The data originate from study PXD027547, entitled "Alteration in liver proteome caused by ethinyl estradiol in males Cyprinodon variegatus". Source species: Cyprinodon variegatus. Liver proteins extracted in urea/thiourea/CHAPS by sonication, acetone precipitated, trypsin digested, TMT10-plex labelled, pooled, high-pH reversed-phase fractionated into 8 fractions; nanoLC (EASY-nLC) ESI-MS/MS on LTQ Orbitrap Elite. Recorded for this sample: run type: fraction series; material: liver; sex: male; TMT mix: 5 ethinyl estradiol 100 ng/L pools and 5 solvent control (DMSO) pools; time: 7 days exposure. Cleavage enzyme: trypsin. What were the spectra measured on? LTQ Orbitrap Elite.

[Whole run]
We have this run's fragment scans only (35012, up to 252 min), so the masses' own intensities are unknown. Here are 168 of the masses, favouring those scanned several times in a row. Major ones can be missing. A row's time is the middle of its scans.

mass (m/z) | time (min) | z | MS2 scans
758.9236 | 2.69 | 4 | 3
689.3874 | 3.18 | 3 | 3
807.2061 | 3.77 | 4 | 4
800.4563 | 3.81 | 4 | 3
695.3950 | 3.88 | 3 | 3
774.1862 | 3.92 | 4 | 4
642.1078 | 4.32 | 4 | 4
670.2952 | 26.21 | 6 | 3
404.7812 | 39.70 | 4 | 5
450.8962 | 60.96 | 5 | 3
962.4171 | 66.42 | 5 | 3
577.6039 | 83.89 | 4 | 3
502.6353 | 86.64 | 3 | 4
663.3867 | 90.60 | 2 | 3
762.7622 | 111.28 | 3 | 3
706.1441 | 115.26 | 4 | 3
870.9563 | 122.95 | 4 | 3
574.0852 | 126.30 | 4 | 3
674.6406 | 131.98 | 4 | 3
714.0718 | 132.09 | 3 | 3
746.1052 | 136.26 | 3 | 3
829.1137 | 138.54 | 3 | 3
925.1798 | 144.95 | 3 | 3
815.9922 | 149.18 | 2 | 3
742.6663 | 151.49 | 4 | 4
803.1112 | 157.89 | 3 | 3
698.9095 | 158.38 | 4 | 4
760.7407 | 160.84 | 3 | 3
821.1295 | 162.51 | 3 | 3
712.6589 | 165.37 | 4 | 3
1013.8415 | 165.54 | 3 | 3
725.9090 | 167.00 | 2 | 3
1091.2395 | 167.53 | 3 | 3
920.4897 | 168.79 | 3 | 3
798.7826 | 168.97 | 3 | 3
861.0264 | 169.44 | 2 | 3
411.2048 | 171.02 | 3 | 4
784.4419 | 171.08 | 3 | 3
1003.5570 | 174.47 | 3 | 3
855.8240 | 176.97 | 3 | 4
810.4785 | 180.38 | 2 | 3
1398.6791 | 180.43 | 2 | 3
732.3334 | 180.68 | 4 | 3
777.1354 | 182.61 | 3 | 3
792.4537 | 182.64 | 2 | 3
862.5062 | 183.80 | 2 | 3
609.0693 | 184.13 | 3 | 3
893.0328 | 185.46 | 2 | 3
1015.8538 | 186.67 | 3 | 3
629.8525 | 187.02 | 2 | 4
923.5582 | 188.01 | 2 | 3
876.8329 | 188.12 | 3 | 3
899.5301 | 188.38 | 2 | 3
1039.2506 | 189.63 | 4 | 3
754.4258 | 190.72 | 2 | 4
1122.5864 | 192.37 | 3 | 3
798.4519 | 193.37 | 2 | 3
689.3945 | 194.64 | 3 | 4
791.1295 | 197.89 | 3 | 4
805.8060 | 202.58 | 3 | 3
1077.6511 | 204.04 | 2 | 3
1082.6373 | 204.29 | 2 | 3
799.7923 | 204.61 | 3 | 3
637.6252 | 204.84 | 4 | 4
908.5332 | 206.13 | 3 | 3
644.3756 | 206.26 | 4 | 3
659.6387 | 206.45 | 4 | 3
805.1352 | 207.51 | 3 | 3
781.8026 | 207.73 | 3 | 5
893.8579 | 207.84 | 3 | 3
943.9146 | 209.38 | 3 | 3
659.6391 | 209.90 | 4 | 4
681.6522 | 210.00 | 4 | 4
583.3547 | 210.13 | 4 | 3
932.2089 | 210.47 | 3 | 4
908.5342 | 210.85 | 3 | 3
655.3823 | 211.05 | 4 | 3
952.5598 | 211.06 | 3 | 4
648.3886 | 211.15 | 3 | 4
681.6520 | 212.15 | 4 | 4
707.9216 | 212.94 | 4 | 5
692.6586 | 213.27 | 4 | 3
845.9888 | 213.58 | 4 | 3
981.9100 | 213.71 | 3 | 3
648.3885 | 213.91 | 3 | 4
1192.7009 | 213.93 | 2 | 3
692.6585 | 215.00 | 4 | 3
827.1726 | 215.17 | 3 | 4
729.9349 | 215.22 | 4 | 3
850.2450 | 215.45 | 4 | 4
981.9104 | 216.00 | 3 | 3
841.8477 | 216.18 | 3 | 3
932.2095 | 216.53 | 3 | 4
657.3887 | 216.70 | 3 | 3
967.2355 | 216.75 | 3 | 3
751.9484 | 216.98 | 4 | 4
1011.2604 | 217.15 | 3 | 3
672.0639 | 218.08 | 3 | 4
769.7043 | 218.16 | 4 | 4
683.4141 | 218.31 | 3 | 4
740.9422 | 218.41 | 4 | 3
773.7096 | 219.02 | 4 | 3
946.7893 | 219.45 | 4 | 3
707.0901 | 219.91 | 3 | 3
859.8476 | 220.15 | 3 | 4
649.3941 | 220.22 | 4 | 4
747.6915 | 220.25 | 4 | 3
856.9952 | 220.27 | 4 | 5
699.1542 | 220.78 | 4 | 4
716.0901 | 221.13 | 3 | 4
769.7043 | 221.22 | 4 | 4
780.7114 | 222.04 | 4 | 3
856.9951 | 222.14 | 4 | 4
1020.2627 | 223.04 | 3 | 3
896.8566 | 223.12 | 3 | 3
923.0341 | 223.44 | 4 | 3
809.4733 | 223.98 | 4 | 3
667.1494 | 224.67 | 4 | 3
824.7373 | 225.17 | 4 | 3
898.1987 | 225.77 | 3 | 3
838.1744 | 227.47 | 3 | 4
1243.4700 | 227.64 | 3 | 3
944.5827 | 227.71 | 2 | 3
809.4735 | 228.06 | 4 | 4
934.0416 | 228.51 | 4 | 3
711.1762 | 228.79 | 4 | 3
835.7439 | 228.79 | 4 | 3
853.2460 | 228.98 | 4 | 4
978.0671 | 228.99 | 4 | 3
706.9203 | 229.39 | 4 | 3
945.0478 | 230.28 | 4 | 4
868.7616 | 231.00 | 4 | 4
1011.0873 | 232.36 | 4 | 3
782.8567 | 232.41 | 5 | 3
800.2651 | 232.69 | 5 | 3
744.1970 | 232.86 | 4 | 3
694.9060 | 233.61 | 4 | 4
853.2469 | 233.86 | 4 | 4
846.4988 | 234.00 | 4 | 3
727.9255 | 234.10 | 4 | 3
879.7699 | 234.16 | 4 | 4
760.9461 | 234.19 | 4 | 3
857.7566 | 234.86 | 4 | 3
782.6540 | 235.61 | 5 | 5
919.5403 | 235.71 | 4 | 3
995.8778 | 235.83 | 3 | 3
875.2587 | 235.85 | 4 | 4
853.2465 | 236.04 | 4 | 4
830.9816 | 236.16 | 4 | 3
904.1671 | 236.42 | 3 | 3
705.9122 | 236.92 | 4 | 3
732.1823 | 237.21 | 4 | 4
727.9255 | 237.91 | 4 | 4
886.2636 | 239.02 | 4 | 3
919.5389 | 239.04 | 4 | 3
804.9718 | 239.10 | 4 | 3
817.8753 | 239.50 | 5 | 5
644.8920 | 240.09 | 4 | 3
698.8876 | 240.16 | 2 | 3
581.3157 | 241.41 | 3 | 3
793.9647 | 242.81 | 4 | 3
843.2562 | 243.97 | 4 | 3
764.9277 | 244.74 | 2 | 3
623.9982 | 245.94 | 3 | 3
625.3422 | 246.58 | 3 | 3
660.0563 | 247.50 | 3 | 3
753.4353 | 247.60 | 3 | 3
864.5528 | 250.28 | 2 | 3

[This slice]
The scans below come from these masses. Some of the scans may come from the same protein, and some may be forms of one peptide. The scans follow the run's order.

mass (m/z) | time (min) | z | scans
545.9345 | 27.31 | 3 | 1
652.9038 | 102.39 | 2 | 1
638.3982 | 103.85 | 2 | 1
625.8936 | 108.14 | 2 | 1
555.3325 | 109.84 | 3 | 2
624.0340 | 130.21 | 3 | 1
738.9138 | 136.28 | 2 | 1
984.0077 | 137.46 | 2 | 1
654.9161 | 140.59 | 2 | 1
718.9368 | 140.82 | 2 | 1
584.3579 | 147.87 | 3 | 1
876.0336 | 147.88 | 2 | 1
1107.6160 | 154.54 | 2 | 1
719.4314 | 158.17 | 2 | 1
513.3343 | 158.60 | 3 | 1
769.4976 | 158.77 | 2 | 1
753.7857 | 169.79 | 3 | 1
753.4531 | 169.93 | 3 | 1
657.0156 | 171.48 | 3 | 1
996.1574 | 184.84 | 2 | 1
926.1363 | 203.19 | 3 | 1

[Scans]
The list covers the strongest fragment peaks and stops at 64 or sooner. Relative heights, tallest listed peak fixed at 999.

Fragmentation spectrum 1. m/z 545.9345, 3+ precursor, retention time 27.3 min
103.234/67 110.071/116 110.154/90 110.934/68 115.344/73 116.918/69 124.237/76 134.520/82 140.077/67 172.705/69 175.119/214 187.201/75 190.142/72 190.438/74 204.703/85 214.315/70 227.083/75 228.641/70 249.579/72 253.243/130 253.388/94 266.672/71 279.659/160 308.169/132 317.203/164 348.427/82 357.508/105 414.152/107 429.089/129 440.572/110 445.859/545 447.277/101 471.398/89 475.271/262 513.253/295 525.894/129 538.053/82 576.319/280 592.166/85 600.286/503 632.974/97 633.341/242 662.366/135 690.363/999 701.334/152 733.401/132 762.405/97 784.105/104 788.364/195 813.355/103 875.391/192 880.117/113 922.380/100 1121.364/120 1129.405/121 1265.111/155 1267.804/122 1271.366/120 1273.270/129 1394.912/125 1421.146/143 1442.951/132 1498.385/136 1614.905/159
Potential peptides:
  [TMT6plex]-SSATGGASSTSSGGHR: 0.99
From: Solute carrier family 35 member D1 (SLC35D1, A0A3Q2CM20)
Peak assignments: 110.071 [H immonium], 175.119 [y1], 317.203 [b1], 447.277 [a3], 475.271 [b3], 513.253 [y5], 576.319 [b4], 600.286 [y6], 633.341 [b5], 662.366 [a6], 690.363 [b6], 701.334 [y7], 788.364 [y8], 875.391 [y9]

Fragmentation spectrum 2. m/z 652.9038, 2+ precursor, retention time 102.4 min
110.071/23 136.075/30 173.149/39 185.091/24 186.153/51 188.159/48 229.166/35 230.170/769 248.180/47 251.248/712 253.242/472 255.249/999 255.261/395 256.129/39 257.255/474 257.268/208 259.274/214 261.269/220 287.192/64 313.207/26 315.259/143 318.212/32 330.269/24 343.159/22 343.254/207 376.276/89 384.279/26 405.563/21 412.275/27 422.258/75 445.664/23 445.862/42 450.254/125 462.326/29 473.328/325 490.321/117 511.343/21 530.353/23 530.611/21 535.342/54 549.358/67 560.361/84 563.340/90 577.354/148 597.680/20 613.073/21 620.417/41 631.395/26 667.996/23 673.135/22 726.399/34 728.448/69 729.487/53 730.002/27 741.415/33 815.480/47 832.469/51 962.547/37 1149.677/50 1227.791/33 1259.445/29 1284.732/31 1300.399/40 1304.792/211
Potential peptides:
  [TMT6plex]-LFSPASPK[TMT6plex]: 0.99
From: Ceramide transfer protein (A0A3Q2FRW5)
Peak assignments: 230.170 [tag ion], 315.259 [a1], 343.254 [b1], 376.276 [y1], 462.326 [a2], 473.328 [y2], 490.321 [b2], 549.358 [a3], 560.361 [y3], 577.354 [b3], 631.395 [y4], 728.448 [y5], 815.480 [y6], 832.469 [b6], 962.547 [y7], 1304.792 [parent]

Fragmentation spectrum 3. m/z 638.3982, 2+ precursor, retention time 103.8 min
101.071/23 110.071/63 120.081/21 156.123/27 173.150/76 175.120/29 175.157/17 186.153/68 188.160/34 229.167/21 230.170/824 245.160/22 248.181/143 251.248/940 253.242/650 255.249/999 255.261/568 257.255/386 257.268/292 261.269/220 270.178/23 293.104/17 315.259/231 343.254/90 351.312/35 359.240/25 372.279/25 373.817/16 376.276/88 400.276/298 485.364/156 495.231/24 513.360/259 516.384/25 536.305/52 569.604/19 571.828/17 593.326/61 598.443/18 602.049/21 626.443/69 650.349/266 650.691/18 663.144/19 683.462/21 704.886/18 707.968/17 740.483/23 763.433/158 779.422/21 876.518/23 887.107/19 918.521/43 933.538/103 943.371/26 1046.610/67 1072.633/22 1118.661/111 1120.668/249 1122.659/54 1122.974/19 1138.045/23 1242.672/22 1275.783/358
Potential peptides:
  [TMT6plex]-IGIIGGC[Carbamidomethyl]K[TMT6plex]: 0.99
From: ATP-dependent (S)-NAD(P)H-hydrate dehydratase (A0A3Q2D6V7)
Peak assignments: 230.170 [tag ion], 315.259 [a1], 343.254 [b1], 372.279 [a2], 376.276 [y1], 400.276 [b2], 485.364 [a3], 513.360 [b3], 536.305 [y2], 593.326 [y3], 626.443 [b4], 650.349 [y4], 683.462 [b5], 740.483 [b6], 763.433 [y5], 876.518 [y6], 933.538 [y7], 1275.783 [parent]

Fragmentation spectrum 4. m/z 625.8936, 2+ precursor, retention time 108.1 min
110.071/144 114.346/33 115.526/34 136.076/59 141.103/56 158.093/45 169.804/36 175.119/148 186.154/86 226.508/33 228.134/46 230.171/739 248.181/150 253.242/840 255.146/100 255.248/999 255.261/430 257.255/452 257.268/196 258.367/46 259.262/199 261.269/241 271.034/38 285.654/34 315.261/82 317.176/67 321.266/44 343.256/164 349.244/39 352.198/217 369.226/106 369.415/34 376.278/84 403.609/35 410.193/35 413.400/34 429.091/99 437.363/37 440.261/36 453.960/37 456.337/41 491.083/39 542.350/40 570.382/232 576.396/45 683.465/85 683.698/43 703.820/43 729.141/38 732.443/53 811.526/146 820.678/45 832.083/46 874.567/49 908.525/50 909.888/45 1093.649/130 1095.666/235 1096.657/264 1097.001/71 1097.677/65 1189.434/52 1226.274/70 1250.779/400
Potential peptides:
  [TMT6plex]-LLNIQAPPR: 0.99
From: NADH dehydrogenase [ubiquinone] iron-sulfur protein 2, mitochondrial (A0A3Q2DY08)
Peak assignments: 158.093 [y1-NH3], 175.119 [y1], 230.171 [tag ion], 255.146 [y2-NH3], 315.261 [a1], 343.256 [b1], 352.198 [y3-NH3], 369.226 [y3], 440.261 [y4], 456.337 [b2], 570.382 [b3], 683.465 [b4], 811.526 [b5], 908.525 [y8], 1250.779 [parent]

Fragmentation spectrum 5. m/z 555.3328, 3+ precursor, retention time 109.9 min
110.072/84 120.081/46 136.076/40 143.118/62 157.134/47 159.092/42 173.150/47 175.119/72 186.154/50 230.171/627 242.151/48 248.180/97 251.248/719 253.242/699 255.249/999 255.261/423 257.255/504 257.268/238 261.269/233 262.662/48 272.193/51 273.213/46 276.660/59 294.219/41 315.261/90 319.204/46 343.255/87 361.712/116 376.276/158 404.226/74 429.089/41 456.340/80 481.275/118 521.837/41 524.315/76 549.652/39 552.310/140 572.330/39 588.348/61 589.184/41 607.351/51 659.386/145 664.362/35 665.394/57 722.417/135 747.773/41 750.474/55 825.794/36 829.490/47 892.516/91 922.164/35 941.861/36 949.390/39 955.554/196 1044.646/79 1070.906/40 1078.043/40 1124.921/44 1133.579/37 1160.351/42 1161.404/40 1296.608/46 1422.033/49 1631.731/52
Potential peptides:
  [TMT6plex]-HGGALGLGLAALGTAR: 0.99
From: 26S proteasome non-ATPase regulatory subunit 1 (A0A3Q2E1T3)
Peak assignments: 110.072 [H immonium], 175.119 [y1], 230.171 [tag ion], 276.660 [b4^2], 361.712 [b6^2], 404.226 [y4], 481.275 [b3], 524.315 [a4], 549.652 [parent-NH3^3], 552.310 [b4], 588.348 [y6], 659.386 [y7], 665.394 [b5], 722.417 [b6], 829.490 [y9], 892.516 [b8]

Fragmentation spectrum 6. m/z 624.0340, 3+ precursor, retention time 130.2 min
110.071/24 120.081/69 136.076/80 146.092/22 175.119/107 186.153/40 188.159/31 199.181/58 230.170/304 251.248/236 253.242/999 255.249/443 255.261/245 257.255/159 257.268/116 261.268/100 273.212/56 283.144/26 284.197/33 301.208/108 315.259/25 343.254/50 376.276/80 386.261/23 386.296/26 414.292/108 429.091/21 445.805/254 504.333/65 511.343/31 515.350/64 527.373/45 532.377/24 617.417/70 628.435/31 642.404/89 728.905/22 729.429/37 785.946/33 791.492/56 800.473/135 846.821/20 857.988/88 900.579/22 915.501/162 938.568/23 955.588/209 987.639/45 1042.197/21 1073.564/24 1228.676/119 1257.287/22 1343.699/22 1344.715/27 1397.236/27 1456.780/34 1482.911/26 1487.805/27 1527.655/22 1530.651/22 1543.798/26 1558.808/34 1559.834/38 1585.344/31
Potential peptides:
  [TMT6plex]-ALLDSADFYIK[TMT6plex]R: 0.99
From: Formimidoyltransferase-cyclodeaminase (A0A3Q2GP33)
Peak assignments: 120.081 [F immonium], 136.076 [Y immonium], 175.119 [y1], 230.170 [tag ion], 273.212 [a1], 301.208 [b1], 386.296 [a2], 414.292 [b2], 515.350 [y2-NH3], 527.373 [b3], 532.377 [y2], 628.435 [y3-NH3], 642.404 [b4], 728.905 [y10^2], 729.429 [b5], 791.492 [y4-NH3], 800.473 [b6], 915.501 [b7], 938.568 [y5-NH3], 955.588 [y5], 1228.676 [y8], 1343.699 [y9], 1456.780 [y10]

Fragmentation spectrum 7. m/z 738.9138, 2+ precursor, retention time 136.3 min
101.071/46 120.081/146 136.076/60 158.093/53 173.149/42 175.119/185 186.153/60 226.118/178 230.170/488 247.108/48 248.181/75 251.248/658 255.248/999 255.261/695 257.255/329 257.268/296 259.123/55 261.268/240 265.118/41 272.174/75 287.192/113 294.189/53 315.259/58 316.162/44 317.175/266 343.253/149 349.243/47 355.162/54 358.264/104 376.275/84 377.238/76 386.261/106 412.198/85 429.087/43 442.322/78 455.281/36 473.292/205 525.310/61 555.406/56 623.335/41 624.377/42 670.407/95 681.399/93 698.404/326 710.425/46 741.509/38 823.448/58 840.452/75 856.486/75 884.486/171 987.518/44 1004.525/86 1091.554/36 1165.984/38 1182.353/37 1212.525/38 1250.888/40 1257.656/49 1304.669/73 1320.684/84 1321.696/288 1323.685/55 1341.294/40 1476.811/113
Potential peptides:
  [TMT6plex]-GVSPQWLFSAR: 0.99
From: Transferrin receptor 2 (A0A3Q2FPZ0)
Peak assignments: 101.071 [Q immonium], 120.081 [F immonium], 158.093 [y1-NH3], 175.119 [y1], 230.170 [tag ion], 287.192 [b1], 316.162 [y3-NH3], 358.264 [a2], 386.261 [b2], 455.281 [b3-H2O], 473.292 [b3], 670.407 [a5], 698.404 [b5], 856.486 [a6], 884.486 [b6], 1004.525 [y8], 1091.554 [y9], 1476.811 [parent]

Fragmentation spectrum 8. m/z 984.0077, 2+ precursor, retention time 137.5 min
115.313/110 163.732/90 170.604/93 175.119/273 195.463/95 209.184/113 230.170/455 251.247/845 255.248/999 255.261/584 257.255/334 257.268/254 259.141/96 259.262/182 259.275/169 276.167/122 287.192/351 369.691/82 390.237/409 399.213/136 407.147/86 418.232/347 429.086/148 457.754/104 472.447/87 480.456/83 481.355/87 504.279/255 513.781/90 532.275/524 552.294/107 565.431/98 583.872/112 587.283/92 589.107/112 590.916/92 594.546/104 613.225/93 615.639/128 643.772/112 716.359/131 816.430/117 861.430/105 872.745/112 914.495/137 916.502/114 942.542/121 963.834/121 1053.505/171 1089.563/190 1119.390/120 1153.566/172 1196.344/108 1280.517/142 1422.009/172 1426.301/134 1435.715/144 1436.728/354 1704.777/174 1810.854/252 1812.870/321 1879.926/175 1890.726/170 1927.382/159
Potential peptides:
  [TMT6plex]-GMNPSVVAAFGAC[Carbamidomethyl]SLTR: 0.90
From: ATP-dependent (S)-NAD(P)H-hydrate dehydratase (A0A3Q2D6V7)
Peak assignments: 175.119 [y1], 230.170 [tag ion], 259.141 [y2-NH3], 276.167 [y2], 287.192 [b1], 390.237 [a2], 418.232 [b2], 504.279 [a3], 532.275 [b3], 716.359 [b5], 914.495 [b7], 1053.505 [y10]

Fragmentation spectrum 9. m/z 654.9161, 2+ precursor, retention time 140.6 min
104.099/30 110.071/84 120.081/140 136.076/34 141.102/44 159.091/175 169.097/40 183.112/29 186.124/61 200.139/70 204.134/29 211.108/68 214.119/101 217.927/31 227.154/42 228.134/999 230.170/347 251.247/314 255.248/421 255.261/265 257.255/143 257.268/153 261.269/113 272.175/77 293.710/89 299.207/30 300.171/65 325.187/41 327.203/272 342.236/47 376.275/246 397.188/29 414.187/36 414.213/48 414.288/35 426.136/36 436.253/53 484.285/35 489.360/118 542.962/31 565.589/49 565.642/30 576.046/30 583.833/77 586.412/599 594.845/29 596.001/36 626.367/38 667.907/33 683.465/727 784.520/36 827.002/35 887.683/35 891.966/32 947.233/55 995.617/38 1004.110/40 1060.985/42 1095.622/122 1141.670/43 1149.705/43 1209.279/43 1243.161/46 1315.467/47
Potential peptides:
  INVLWPPLK[TMT6plex]: 0.99
From: Formimidoyltransferase-cyclodeaminase (A0A3Q2GP33)
Peak assignments: 159.091 [W immonium], 186.124 [int. NV-CO], 200.139 [a2], 211.108 [b2-NH3], 214.119 [int. NV], 228.134 [b2], 230.170 [tag ion], 272.175 [int. LW-CO], 299.207 [a3], 300.171 [int. LW], 327.203 [b3], 342.236 [y4^2], 376.275 [y1], 489.360 [y2], 586.412 [y3], 626.367 [b5], 683.465 [y4]

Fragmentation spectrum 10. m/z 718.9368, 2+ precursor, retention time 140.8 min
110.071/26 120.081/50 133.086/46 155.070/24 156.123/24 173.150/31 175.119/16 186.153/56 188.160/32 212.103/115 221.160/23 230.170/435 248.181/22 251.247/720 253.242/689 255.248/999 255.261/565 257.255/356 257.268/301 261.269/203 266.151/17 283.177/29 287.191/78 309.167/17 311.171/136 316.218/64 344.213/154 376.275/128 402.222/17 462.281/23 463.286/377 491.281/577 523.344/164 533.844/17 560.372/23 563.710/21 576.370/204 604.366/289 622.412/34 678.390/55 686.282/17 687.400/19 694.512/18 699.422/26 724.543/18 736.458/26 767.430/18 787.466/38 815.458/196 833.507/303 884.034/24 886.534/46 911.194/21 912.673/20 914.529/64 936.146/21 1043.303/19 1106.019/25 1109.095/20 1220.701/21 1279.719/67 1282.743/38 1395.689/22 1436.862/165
Potential peptides:
  [TMT6plex]-GGFLPNVFK[TMT6plex]: 0.99
From: Si:ch211-175m2.5 (A0A3Q2DFW1)
Peak assignments: 120.081 [F immonium], 230.170 [tag ion], 287.191 [b1], 311.171 [int. PNV], 316.218 [a2], 344.213 [b2], 376.275 [y1], 463.286 [a3], 491.281 [b3], 523.344 [y2], 576.370 [a4], 604.366 [b4], 622.412 [y3], 736.458 [y4], 787.466 [a6], 815.458 [b6], 833.507 [y5], 886.534 [a7], 914.529 [b7], 1436.862 [parent]

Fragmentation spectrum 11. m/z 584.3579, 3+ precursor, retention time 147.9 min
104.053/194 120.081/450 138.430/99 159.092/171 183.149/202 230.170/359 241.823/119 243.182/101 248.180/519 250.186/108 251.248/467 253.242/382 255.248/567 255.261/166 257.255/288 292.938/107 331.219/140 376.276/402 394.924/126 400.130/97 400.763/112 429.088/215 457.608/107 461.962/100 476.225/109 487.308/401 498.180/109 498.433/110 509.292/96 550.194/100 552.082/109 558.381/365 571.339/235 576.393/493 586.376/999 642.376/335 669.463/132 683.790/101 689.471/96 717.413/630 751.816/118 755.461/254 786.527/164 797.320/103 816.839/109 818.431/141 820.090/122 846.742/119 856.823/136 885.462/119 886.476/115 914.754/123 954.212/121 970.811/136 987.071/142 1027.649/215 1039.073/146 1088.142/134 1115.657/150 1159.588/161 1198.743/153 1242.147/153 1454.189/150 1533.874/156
Potential peptides:
  [TMT6plex]-TVGVMFTPLTVK[TMT6plex]: 0.99
From: Eukaryotic translation initiation factor 3 subunit F (EIF3F, A0A3Q2CT73)
Peak assignments: 104.053 [M immonium], 120.081 [F immonium], 230.170 [tag ion], 331.219 [b1], 376.276 [y1], 487.308 [b3], 558.381 [y3-H2O], 576.393 [y3], 586.376 [b4], 689.471 [y4], 717.413 [b5], 786.527 [y5]

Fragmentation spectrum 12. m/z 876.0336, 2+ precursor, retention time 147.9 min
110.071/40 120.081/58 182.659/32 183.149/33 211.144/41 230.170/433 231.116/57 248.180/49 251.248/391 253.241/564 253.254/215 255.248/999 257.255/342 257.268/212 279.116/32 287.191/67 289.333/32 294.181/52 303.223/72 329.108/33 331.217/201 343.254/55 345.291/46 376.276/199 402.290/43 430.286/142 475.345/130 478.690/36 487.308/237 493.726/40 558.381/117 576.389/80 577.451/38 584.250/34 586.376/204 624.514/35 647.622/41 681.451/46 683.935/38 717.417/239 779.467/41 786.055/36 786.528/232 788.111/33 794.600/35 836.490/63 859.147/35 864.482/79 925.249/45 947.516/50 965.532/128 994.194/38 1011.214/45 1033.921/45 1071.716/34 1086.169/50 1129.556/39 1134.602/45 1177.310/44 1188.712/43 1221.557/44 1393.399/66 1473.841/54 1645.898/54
Same neutral mass as scan 11, in a different charge state and at about the same time. Recurring here: scan 11's b1, b3, b4, b5, y1, y3 and y5.
Potential peptides:
  [TMT6plex]-TVGVMFTPLTVK[TMT6plex]: 0.99
From: Eukaryotic translation initiation factor 3 subunit F (EIF3F, A0A3Q2CT73)
Peak assignments: 120.081 [F immonium], 230.170 [tag ion], 303.223 [a1], 331.217 [b1], 376.276 [y1], 402.290 [a2], 430.286 [b2], 475.345 [y2], 487.308 [b3], 558.381 [y3-H2O], 576.389 [y3], 586.376 [b4], 717.417 [b5], 786.528 [y5], 836.490 [a6], 864.482 [b6], 947.516 [b7-H2O], 965.532 [b7]

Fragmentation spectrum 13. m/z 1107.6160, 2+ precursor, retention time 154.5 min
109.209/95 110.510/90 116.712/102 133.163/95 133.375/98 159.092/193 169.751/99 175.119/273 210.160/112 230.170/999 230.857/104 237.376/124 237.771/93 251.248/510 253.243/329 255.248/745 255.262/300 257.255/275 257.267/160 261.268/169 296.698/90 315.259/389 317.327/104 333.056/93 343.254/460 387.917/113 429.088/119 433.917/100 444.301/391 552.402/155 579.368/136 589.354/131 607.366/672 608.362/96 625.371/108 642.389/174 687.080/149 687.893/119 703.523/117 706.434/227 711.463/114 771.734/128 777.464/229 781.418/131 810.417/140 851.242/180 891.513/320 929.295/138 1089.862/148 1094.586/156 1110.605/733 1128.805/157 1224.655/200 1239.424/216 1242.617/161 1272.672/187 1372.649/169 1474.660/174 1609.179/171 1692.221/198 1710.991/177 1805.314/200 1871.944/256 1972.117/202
Potential peptides:
  [TMT6plex]-ITYVANVNPGGWAPASVLR: 0.99
From: Ceramide transfer protein (A0A3Q2FRW5)
Peak assignments: 159.092 [W immonium], 175.119 [y1], 230.170 [tag ion], 315.259 [a1], 343.254 [b1], 444.301 [b2], 579.368 [a3], 589.354 [b3-H2O], 607.366 [b3], 625.371 [y6-NH3], 642.389 [y6], 706.434 [b4], 777.464 [b5], 891.513 [b6], 1110.605 [y11], 1224.655 [y12]

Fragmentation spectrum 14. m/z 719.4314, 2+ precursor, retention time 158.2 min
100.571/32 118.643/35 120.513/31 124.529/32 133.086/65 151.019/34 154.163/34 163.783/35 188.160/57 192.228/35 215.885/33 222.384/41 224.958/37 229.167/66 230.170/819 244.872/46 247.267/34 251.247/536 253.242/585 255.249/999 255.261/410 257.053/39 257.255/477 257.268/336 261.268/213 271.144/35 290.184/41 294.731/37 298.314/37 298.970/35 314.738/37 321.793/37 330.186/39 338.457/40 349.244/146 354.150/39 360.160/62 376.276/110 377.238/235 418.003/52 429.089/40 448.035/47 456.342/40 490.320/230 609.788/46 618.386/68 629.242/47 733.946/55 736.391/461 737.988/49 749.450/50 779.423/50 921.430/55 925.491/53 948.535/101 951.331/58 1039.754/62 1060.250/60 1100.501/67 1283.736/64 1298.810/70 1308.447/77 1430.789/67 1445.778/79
Potential peptides:
  [TMT6plex]-FLMDLVNK[TMT6plex]: 0.95
From: Eukaryotic translation initiation factor 3 subunit F (EIF3F, A0A3Q2CT73)
Peak assignments: 230.170 [tag ion], 349.244 [a1], 376.276 [y1], 377.238 [b1], 490.320 [b2], 736.391 [b4], 948.535 [b6]

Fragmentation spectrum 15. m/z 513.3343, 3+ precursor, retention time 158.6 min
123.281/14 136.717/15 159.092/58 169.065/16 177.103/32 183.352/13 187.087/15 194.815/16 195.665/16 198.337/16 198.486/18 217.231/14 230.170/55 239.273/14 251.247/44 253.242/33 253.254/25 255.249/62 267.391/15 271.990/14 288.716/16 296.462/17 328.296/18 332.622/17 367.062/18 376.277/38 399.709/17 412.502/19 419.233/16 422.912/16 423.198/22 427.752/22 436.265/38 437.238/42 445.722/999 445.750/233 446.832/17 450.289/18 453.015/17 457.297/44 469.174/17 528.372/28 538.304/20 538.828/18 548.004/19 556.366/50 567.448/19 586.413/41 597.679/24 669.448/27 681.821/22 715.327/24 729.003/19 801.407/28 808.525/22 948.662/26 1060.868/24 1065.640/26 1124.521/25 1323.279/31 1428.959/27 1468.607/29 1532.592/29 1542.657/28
Relative to scan 9, the neutral mass is about 229.16 Da heavier. Recurring here: that scan's y1 and y3. Shifted by that mass: that scan's b2 to 457.297, b3 to 556.366.
Potential peptides:
  [TMT6plex]-INVLWPPLK[TMT6plex]: 0.90
From: Formimidoyltransferase-cyclodeaminase (A0A3Q2GP33)
Peak assignments: 159.092 [W immonium], 230.170 [tag ion], 376.277 [y1], 457.297 [b2], 528.372 [a3], 556.366 [b3], 586.413 [y3], 669.448 [b4]

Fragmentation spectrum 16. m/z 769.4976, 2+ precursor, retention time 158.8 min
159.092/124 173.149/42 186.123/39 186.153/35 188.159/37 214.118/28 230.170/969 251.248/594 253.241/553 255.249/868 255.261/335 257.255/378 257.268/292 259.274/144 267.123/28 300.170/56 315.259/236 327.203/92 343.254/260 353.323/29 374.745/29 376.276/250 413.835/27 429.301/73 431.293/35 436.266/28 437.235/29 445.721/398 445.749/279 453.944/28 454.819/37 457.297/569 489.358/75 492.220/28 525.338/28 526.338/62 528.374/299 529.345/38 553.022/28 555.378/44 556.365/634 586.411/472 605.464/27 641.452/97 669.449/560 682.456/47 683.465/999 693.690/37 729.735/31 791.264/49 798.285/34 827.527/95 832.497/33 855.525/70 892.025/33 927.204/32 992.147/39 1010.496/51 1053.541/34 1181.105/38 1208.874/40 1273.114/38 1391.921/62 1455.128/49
Same neutral mass as scan 15, in a different charge state and at about the same time. Shared peaks include scan 15's b2, b3, b4, y1 and y3.
Potential peptides:
  [TMT6plex]-INVLWPPLK[TMT6plex]: 0.99
From: Formimidoyltransferase-cyclodeaminase (A0A3Q2GP33)
Peak assignments: 159.092 [W immonium], 186.123 [int. NV-CO], 214.118 [int. NV], 230.170 [tag ion], 300.170 [int. LW], 315.259 [a1], 327.203 [int. NVL], 343.254 [b1], 376.276 [y1], 429.301 [a2], 457.297 [b2], 489.358 [y2], 528.374 [a3], 556.365 [b3], 586.411 [y3], 641.452 [a4], 669.449 [b4], 683.465 [y4], 855.525 [b5]

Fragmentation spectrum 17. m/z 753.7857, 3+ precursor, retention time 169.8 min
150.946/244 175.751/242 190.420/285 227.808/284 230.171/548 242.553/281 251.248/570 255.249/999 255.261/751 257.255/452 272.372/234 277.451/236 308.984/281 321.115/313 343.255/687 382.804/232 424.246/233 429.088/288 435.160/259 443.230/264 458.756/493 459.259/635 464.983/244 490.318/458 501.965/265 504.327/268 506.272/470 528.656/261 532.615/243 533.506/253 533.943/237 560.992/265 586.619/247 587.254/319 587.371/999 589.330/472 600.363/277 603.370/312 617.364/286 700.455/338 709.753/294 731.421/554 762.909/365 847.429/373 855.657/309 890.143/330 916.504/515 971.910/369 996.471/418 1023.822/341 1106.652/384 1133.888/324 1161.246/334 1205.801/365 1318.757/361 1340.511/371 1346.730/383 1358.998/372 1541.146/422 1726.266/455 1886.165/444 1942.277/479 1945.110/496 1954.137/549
Potential peptides:
  [TMT6plex]-LPYQQGVSMLIVLPNK[TMT6plex] picked at isotope +1: 0.99
From: Protein Z-dependent protease inhibitor-like (A0A3Q2FJJ5)
Peak assignments: 230.171 [tag ion], 343.255 [b1], 490.318 [y2], 587.371 [y3], 603.370 [b3], 700.455 [y4], 731.421 [b4], 916.504 [b6], 1346.730 [b10]

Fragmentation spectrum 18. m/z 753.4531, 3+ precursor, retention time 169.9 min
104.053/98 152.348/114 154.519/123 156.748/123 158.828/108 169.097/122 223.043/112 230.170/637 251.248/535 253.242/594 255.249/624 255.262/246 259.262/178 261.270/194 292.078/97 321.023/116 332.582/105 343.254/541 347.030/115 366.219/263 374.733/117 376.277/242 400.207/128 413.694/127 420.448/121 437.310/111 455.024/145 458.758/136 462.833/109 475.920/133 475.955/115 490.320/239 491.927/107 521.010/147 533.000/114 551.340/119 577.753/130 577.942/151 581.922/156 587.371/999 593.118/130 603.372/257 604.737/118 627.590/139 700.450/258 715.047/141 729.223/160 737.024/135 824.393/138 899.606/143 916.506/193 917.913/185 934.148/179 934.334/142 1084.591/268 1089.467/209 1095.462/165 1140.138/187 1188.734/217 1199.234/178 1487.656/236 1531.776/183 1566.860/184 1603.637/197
Potential peptides:
  [TMT6plex]-LPYQQGVSMLIVLPNK[TMT6plex]: 0.90
From: Protein Z-dependent protease inhibitor-like (A0A3Q2FJJ5)
Peak assignments: 104.053 [M immonium], 230.170 [tag ion], 343.254 [b1], 376.277 [y1], 490.320 [y2], 587.371 [y3], 603.372 [b3], 700.450 [y4], 916.506 [b6], 1084.591 [b8-H2O]

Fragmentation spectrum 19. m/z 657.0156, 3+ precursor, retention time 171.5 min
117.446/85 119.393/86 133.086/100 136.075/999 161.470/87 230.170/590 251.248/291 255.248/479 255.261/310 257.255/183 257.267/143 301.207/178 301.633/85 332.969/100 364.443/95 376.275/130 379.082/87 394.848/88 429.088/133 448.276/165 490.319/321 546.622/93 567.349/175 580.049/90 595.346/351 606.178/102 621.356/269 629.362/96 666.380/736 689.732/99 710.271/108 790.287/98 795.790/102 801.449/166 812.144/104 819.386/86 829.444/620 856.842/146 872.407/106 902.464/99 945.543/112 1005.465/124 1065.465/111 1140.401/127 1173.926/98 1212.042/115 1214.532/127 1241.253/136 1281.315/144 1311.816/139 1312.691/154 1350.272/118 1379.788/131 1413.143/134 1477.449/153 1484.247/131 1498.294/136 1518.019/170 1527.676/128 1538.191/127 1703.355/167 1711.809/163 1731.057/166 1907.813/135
Potential peptides:
  [TMT6plex]-AFFAYYNELMNK[TMT6plex]: 0.99
From: Si:ch211-175m2.5 (A0A3Q2DFW1)
Peak assignments: 136.075 [Y immonium], 230.170 [tag ion], 301.207 [b1], 376.275 [y1], 448.276 [b2], 490.319 [y2], 567.349 [a3], 595.346 [b3], 621.356 [y3], 666.380 [b4], 801.449 [a5], 829.444 [b5]

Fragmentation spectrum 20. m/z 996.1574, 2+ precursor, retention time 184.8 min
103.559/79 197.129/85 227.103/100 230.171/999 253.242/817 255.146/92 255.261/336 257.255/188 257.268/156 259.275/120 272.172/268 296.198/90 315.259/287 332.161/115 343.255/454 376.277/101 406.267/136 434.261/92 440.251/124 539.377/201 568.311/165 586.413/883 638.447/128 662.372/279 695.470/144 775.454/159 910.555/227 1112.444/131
Potential peptides:
  [TMT6plex]-LPVVGSQIVGLIPLK[TMT6plex]: 0.99
From: Formimidoyltransferase-cyclodeaminase (A0A3Q2GP33)
Peak assignments: 230.171 [tag ion], 296.198 [int. PVV], 315.259 [a1], 343.255 [b1], 376.277 [y1], 440.251 [int. PVVGS], 539.377 [b3], 568.311 [int. PVVGSQ], 586.413 [y3], 638.447 [b4], 695.470 [b5], 910.555 [b7]

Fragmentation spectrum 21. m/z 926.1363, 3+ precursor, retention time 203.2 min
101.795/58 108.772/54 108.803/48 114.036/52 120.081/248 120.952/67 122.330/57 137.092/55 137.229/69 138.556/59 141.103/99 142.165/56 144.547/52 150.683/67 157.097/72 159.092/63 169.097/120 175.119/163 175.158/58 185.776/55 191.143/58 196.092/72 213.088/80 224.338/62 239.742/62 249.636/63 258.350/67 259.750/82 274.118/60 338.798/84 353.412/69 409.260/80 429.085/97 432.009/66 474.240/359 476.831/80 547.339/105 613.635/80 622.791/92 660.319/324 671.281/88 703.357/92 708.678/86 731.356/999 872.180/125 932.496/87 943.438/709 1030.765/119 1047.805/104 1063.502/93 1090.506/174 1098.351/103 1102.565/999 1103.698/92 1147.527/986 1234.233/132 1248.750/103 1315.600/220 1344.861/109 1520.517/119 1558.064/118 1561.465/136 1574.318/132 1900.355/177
Potential peptides:
  [TMT6plex]-EDWAPDFGPALFVPSWGATVTGAR: 0.90
From: Formimidoyltransferase-cyclodeaminase (A0A3Q2GP33)
Peak assignments: 120.081 [F immonium], 141.103 [int. AP-CO], 159.092 [W immonium], 169.097 [int. AP], 175.119 [y1], 213.088 [int. PD], 274.118 [int. SW], 474.240 [b2], 660.319 [b3], 703.357 [a4], 731.356 [b4], 943.438 [b6], 1090.506 [b7], 1102.565 [y11], 1147.527 [b8]

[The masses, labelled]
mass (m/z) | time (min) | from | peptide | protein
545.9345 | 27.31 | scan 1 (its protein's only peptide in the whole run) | [TMT6plex]-SSATGGASSTSSGGHR | SLC35D1 (rests on one peptide)
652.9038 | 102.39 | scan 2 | [TMT6plex]-LFSPASPK[TMT6plex] | Ceramide transfer protein (A0A3Q2FRW5)
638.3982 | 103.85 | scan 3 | [TMT6plex]-IGIIGGC[Carbamidomethyl]K[TMT6plex] | ATP-dependent (S)-NAD(P)H-hydrate dehydratase (A0A3Q2D6V7)
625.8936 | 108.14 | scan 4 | [TMT6plex]-LLNIQAPPR | NADH dehydrogenase [ubiquinone] iron-sulfur protein 2, mitochondrial (A0A3Q2DY08)
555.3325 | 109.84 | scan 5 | [TMT6plex]-HGGALGLGLAALGTAR | 26S proteasome non-ATPase regulatory subunit 1 (A0A3Q2E1T3)
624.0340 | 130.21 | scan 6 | [TMT6plex]-ALLDSADFYIK[TMT6plex]R | Formimidoyltransferase-cyclodeaminase (A0A3Q2GP33)
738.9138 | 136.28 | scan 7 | [TMT6plex]-GVSPQWLFSAR | Transferrin receptor 2 (A0A3Q2FPZ0)
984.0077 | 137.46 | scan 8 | [TMT6plex]-GMNPSVVAAFGAC[Carbamidomethyl]SLTR | ATP-dependent (S)-NAD(P)H-hydrate dehydratase (A0A3Q2D6V7)
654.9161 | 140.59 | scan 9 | INVLWPPLK[TMT6plex] | Formimidoyltransferase-cyclodeaminase (A0A3Q2GP33)
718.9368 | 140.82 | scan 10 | [TMT6plex]-GGFLPNVFK[TMT6plex] | Si:ch211-175m2.5 (A0A3Q2DFW1)
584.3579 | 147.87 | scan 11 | [TMT6plex]-TVGVMFTPLTVK[TMT6plex] | EIF3F
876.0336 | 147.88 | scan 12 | [TMT6plex]-TVGVMFTPLTVK[TMT6plex] | EIF3F
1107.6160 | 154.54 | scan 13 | [TMT6plex]-ITYVANVNPGGWAPASVLR | Ceramide transfer protein (A0A3Q2FRW5)
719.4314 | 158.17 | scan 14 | [TMT6plex]-FLMDLVNK[TMT6plex] | EIF3F
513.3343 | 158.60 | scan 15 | [TMT6plex]-INVLWPPLK[TMT6plex] | Formimidoyltransferase-cyclodeaminase (A0A3Q2GP33)
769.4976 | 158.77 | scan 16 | [TMT6plex]-INVLWPPLK[TMT6plex] | Formimidoyltransferase-cyclodeaminase (A0A3Q2GP33)
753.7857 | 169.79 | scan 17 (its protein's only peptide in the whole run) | [TMT6plex]-LPYQQGVSMLIVLPNK[TMT6plex] picked at isotope +1 | Protein Z-dependent protease inhibitor-like (A0A3Q2FJJ5) (rests on one peptide)
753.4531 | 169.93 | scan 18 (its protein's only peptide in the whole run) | [TMT6plex]-LPYQQGVSMLIVLPNK[TMT6plex] | Protein Z-dependent protease inhibitor-like (A0A3Q2FJJ5) (rests on one peptide)
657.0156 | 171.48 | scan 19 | [TMT6plex]-AFFAYYNELMNK[TMT6plex] | Si:ch211-175m2.5 (A0A3Q2DFW1)
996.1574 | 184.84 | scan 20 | [TMT6plex]-LPVVGSQIVGLIPLK[TMT6plex] | Formimidoyltransferase-cyclodeaminase (A0A3Q2GP33)
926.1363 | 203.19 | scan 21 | [TMT6plex]-EDWAPDFGPALFVPSWGATVTGAR | Formimidoyltransferase-cyclodeaminase (A0A3Q2GP33)

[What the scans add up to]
- Scans 2 and 13: 2 peptides of Ceramide transfer protein (A0A3Q2FRW5). These scans cover residues 224-231 and 574-592 of its 621 residues.
- Scans 3 and 8: 2 peptides of ATP-dependent (S)-NAD(P)H-hydrate dehydratase (A0A3Q2D6V7). These scans cover residues 370-377 and 593-609 of its 642 residues.
- Scans 6, 9, 15, 16, 20 and 21: 4 peptides of Formimidoyltransferase-cyclodeaminase (A0A3Q2GP33). These scans cover residues 156-179, 262-288 and 457-465 of its 539 residues.
- Scans 10 and 19: 2 peptides of Si:ch211-175m2.5 (A0A3Q2DFW1). These scans cover residues 72-80 and 91-102 of its 242 residues.
- Scans 11, 12 and 14: 2 peptides of Eukaryotic translation initiation factor 3 subunit F (EIF3F, A0A3Q2CT73). These scans cover residues 143-154 and 223-230 of its 273 residues.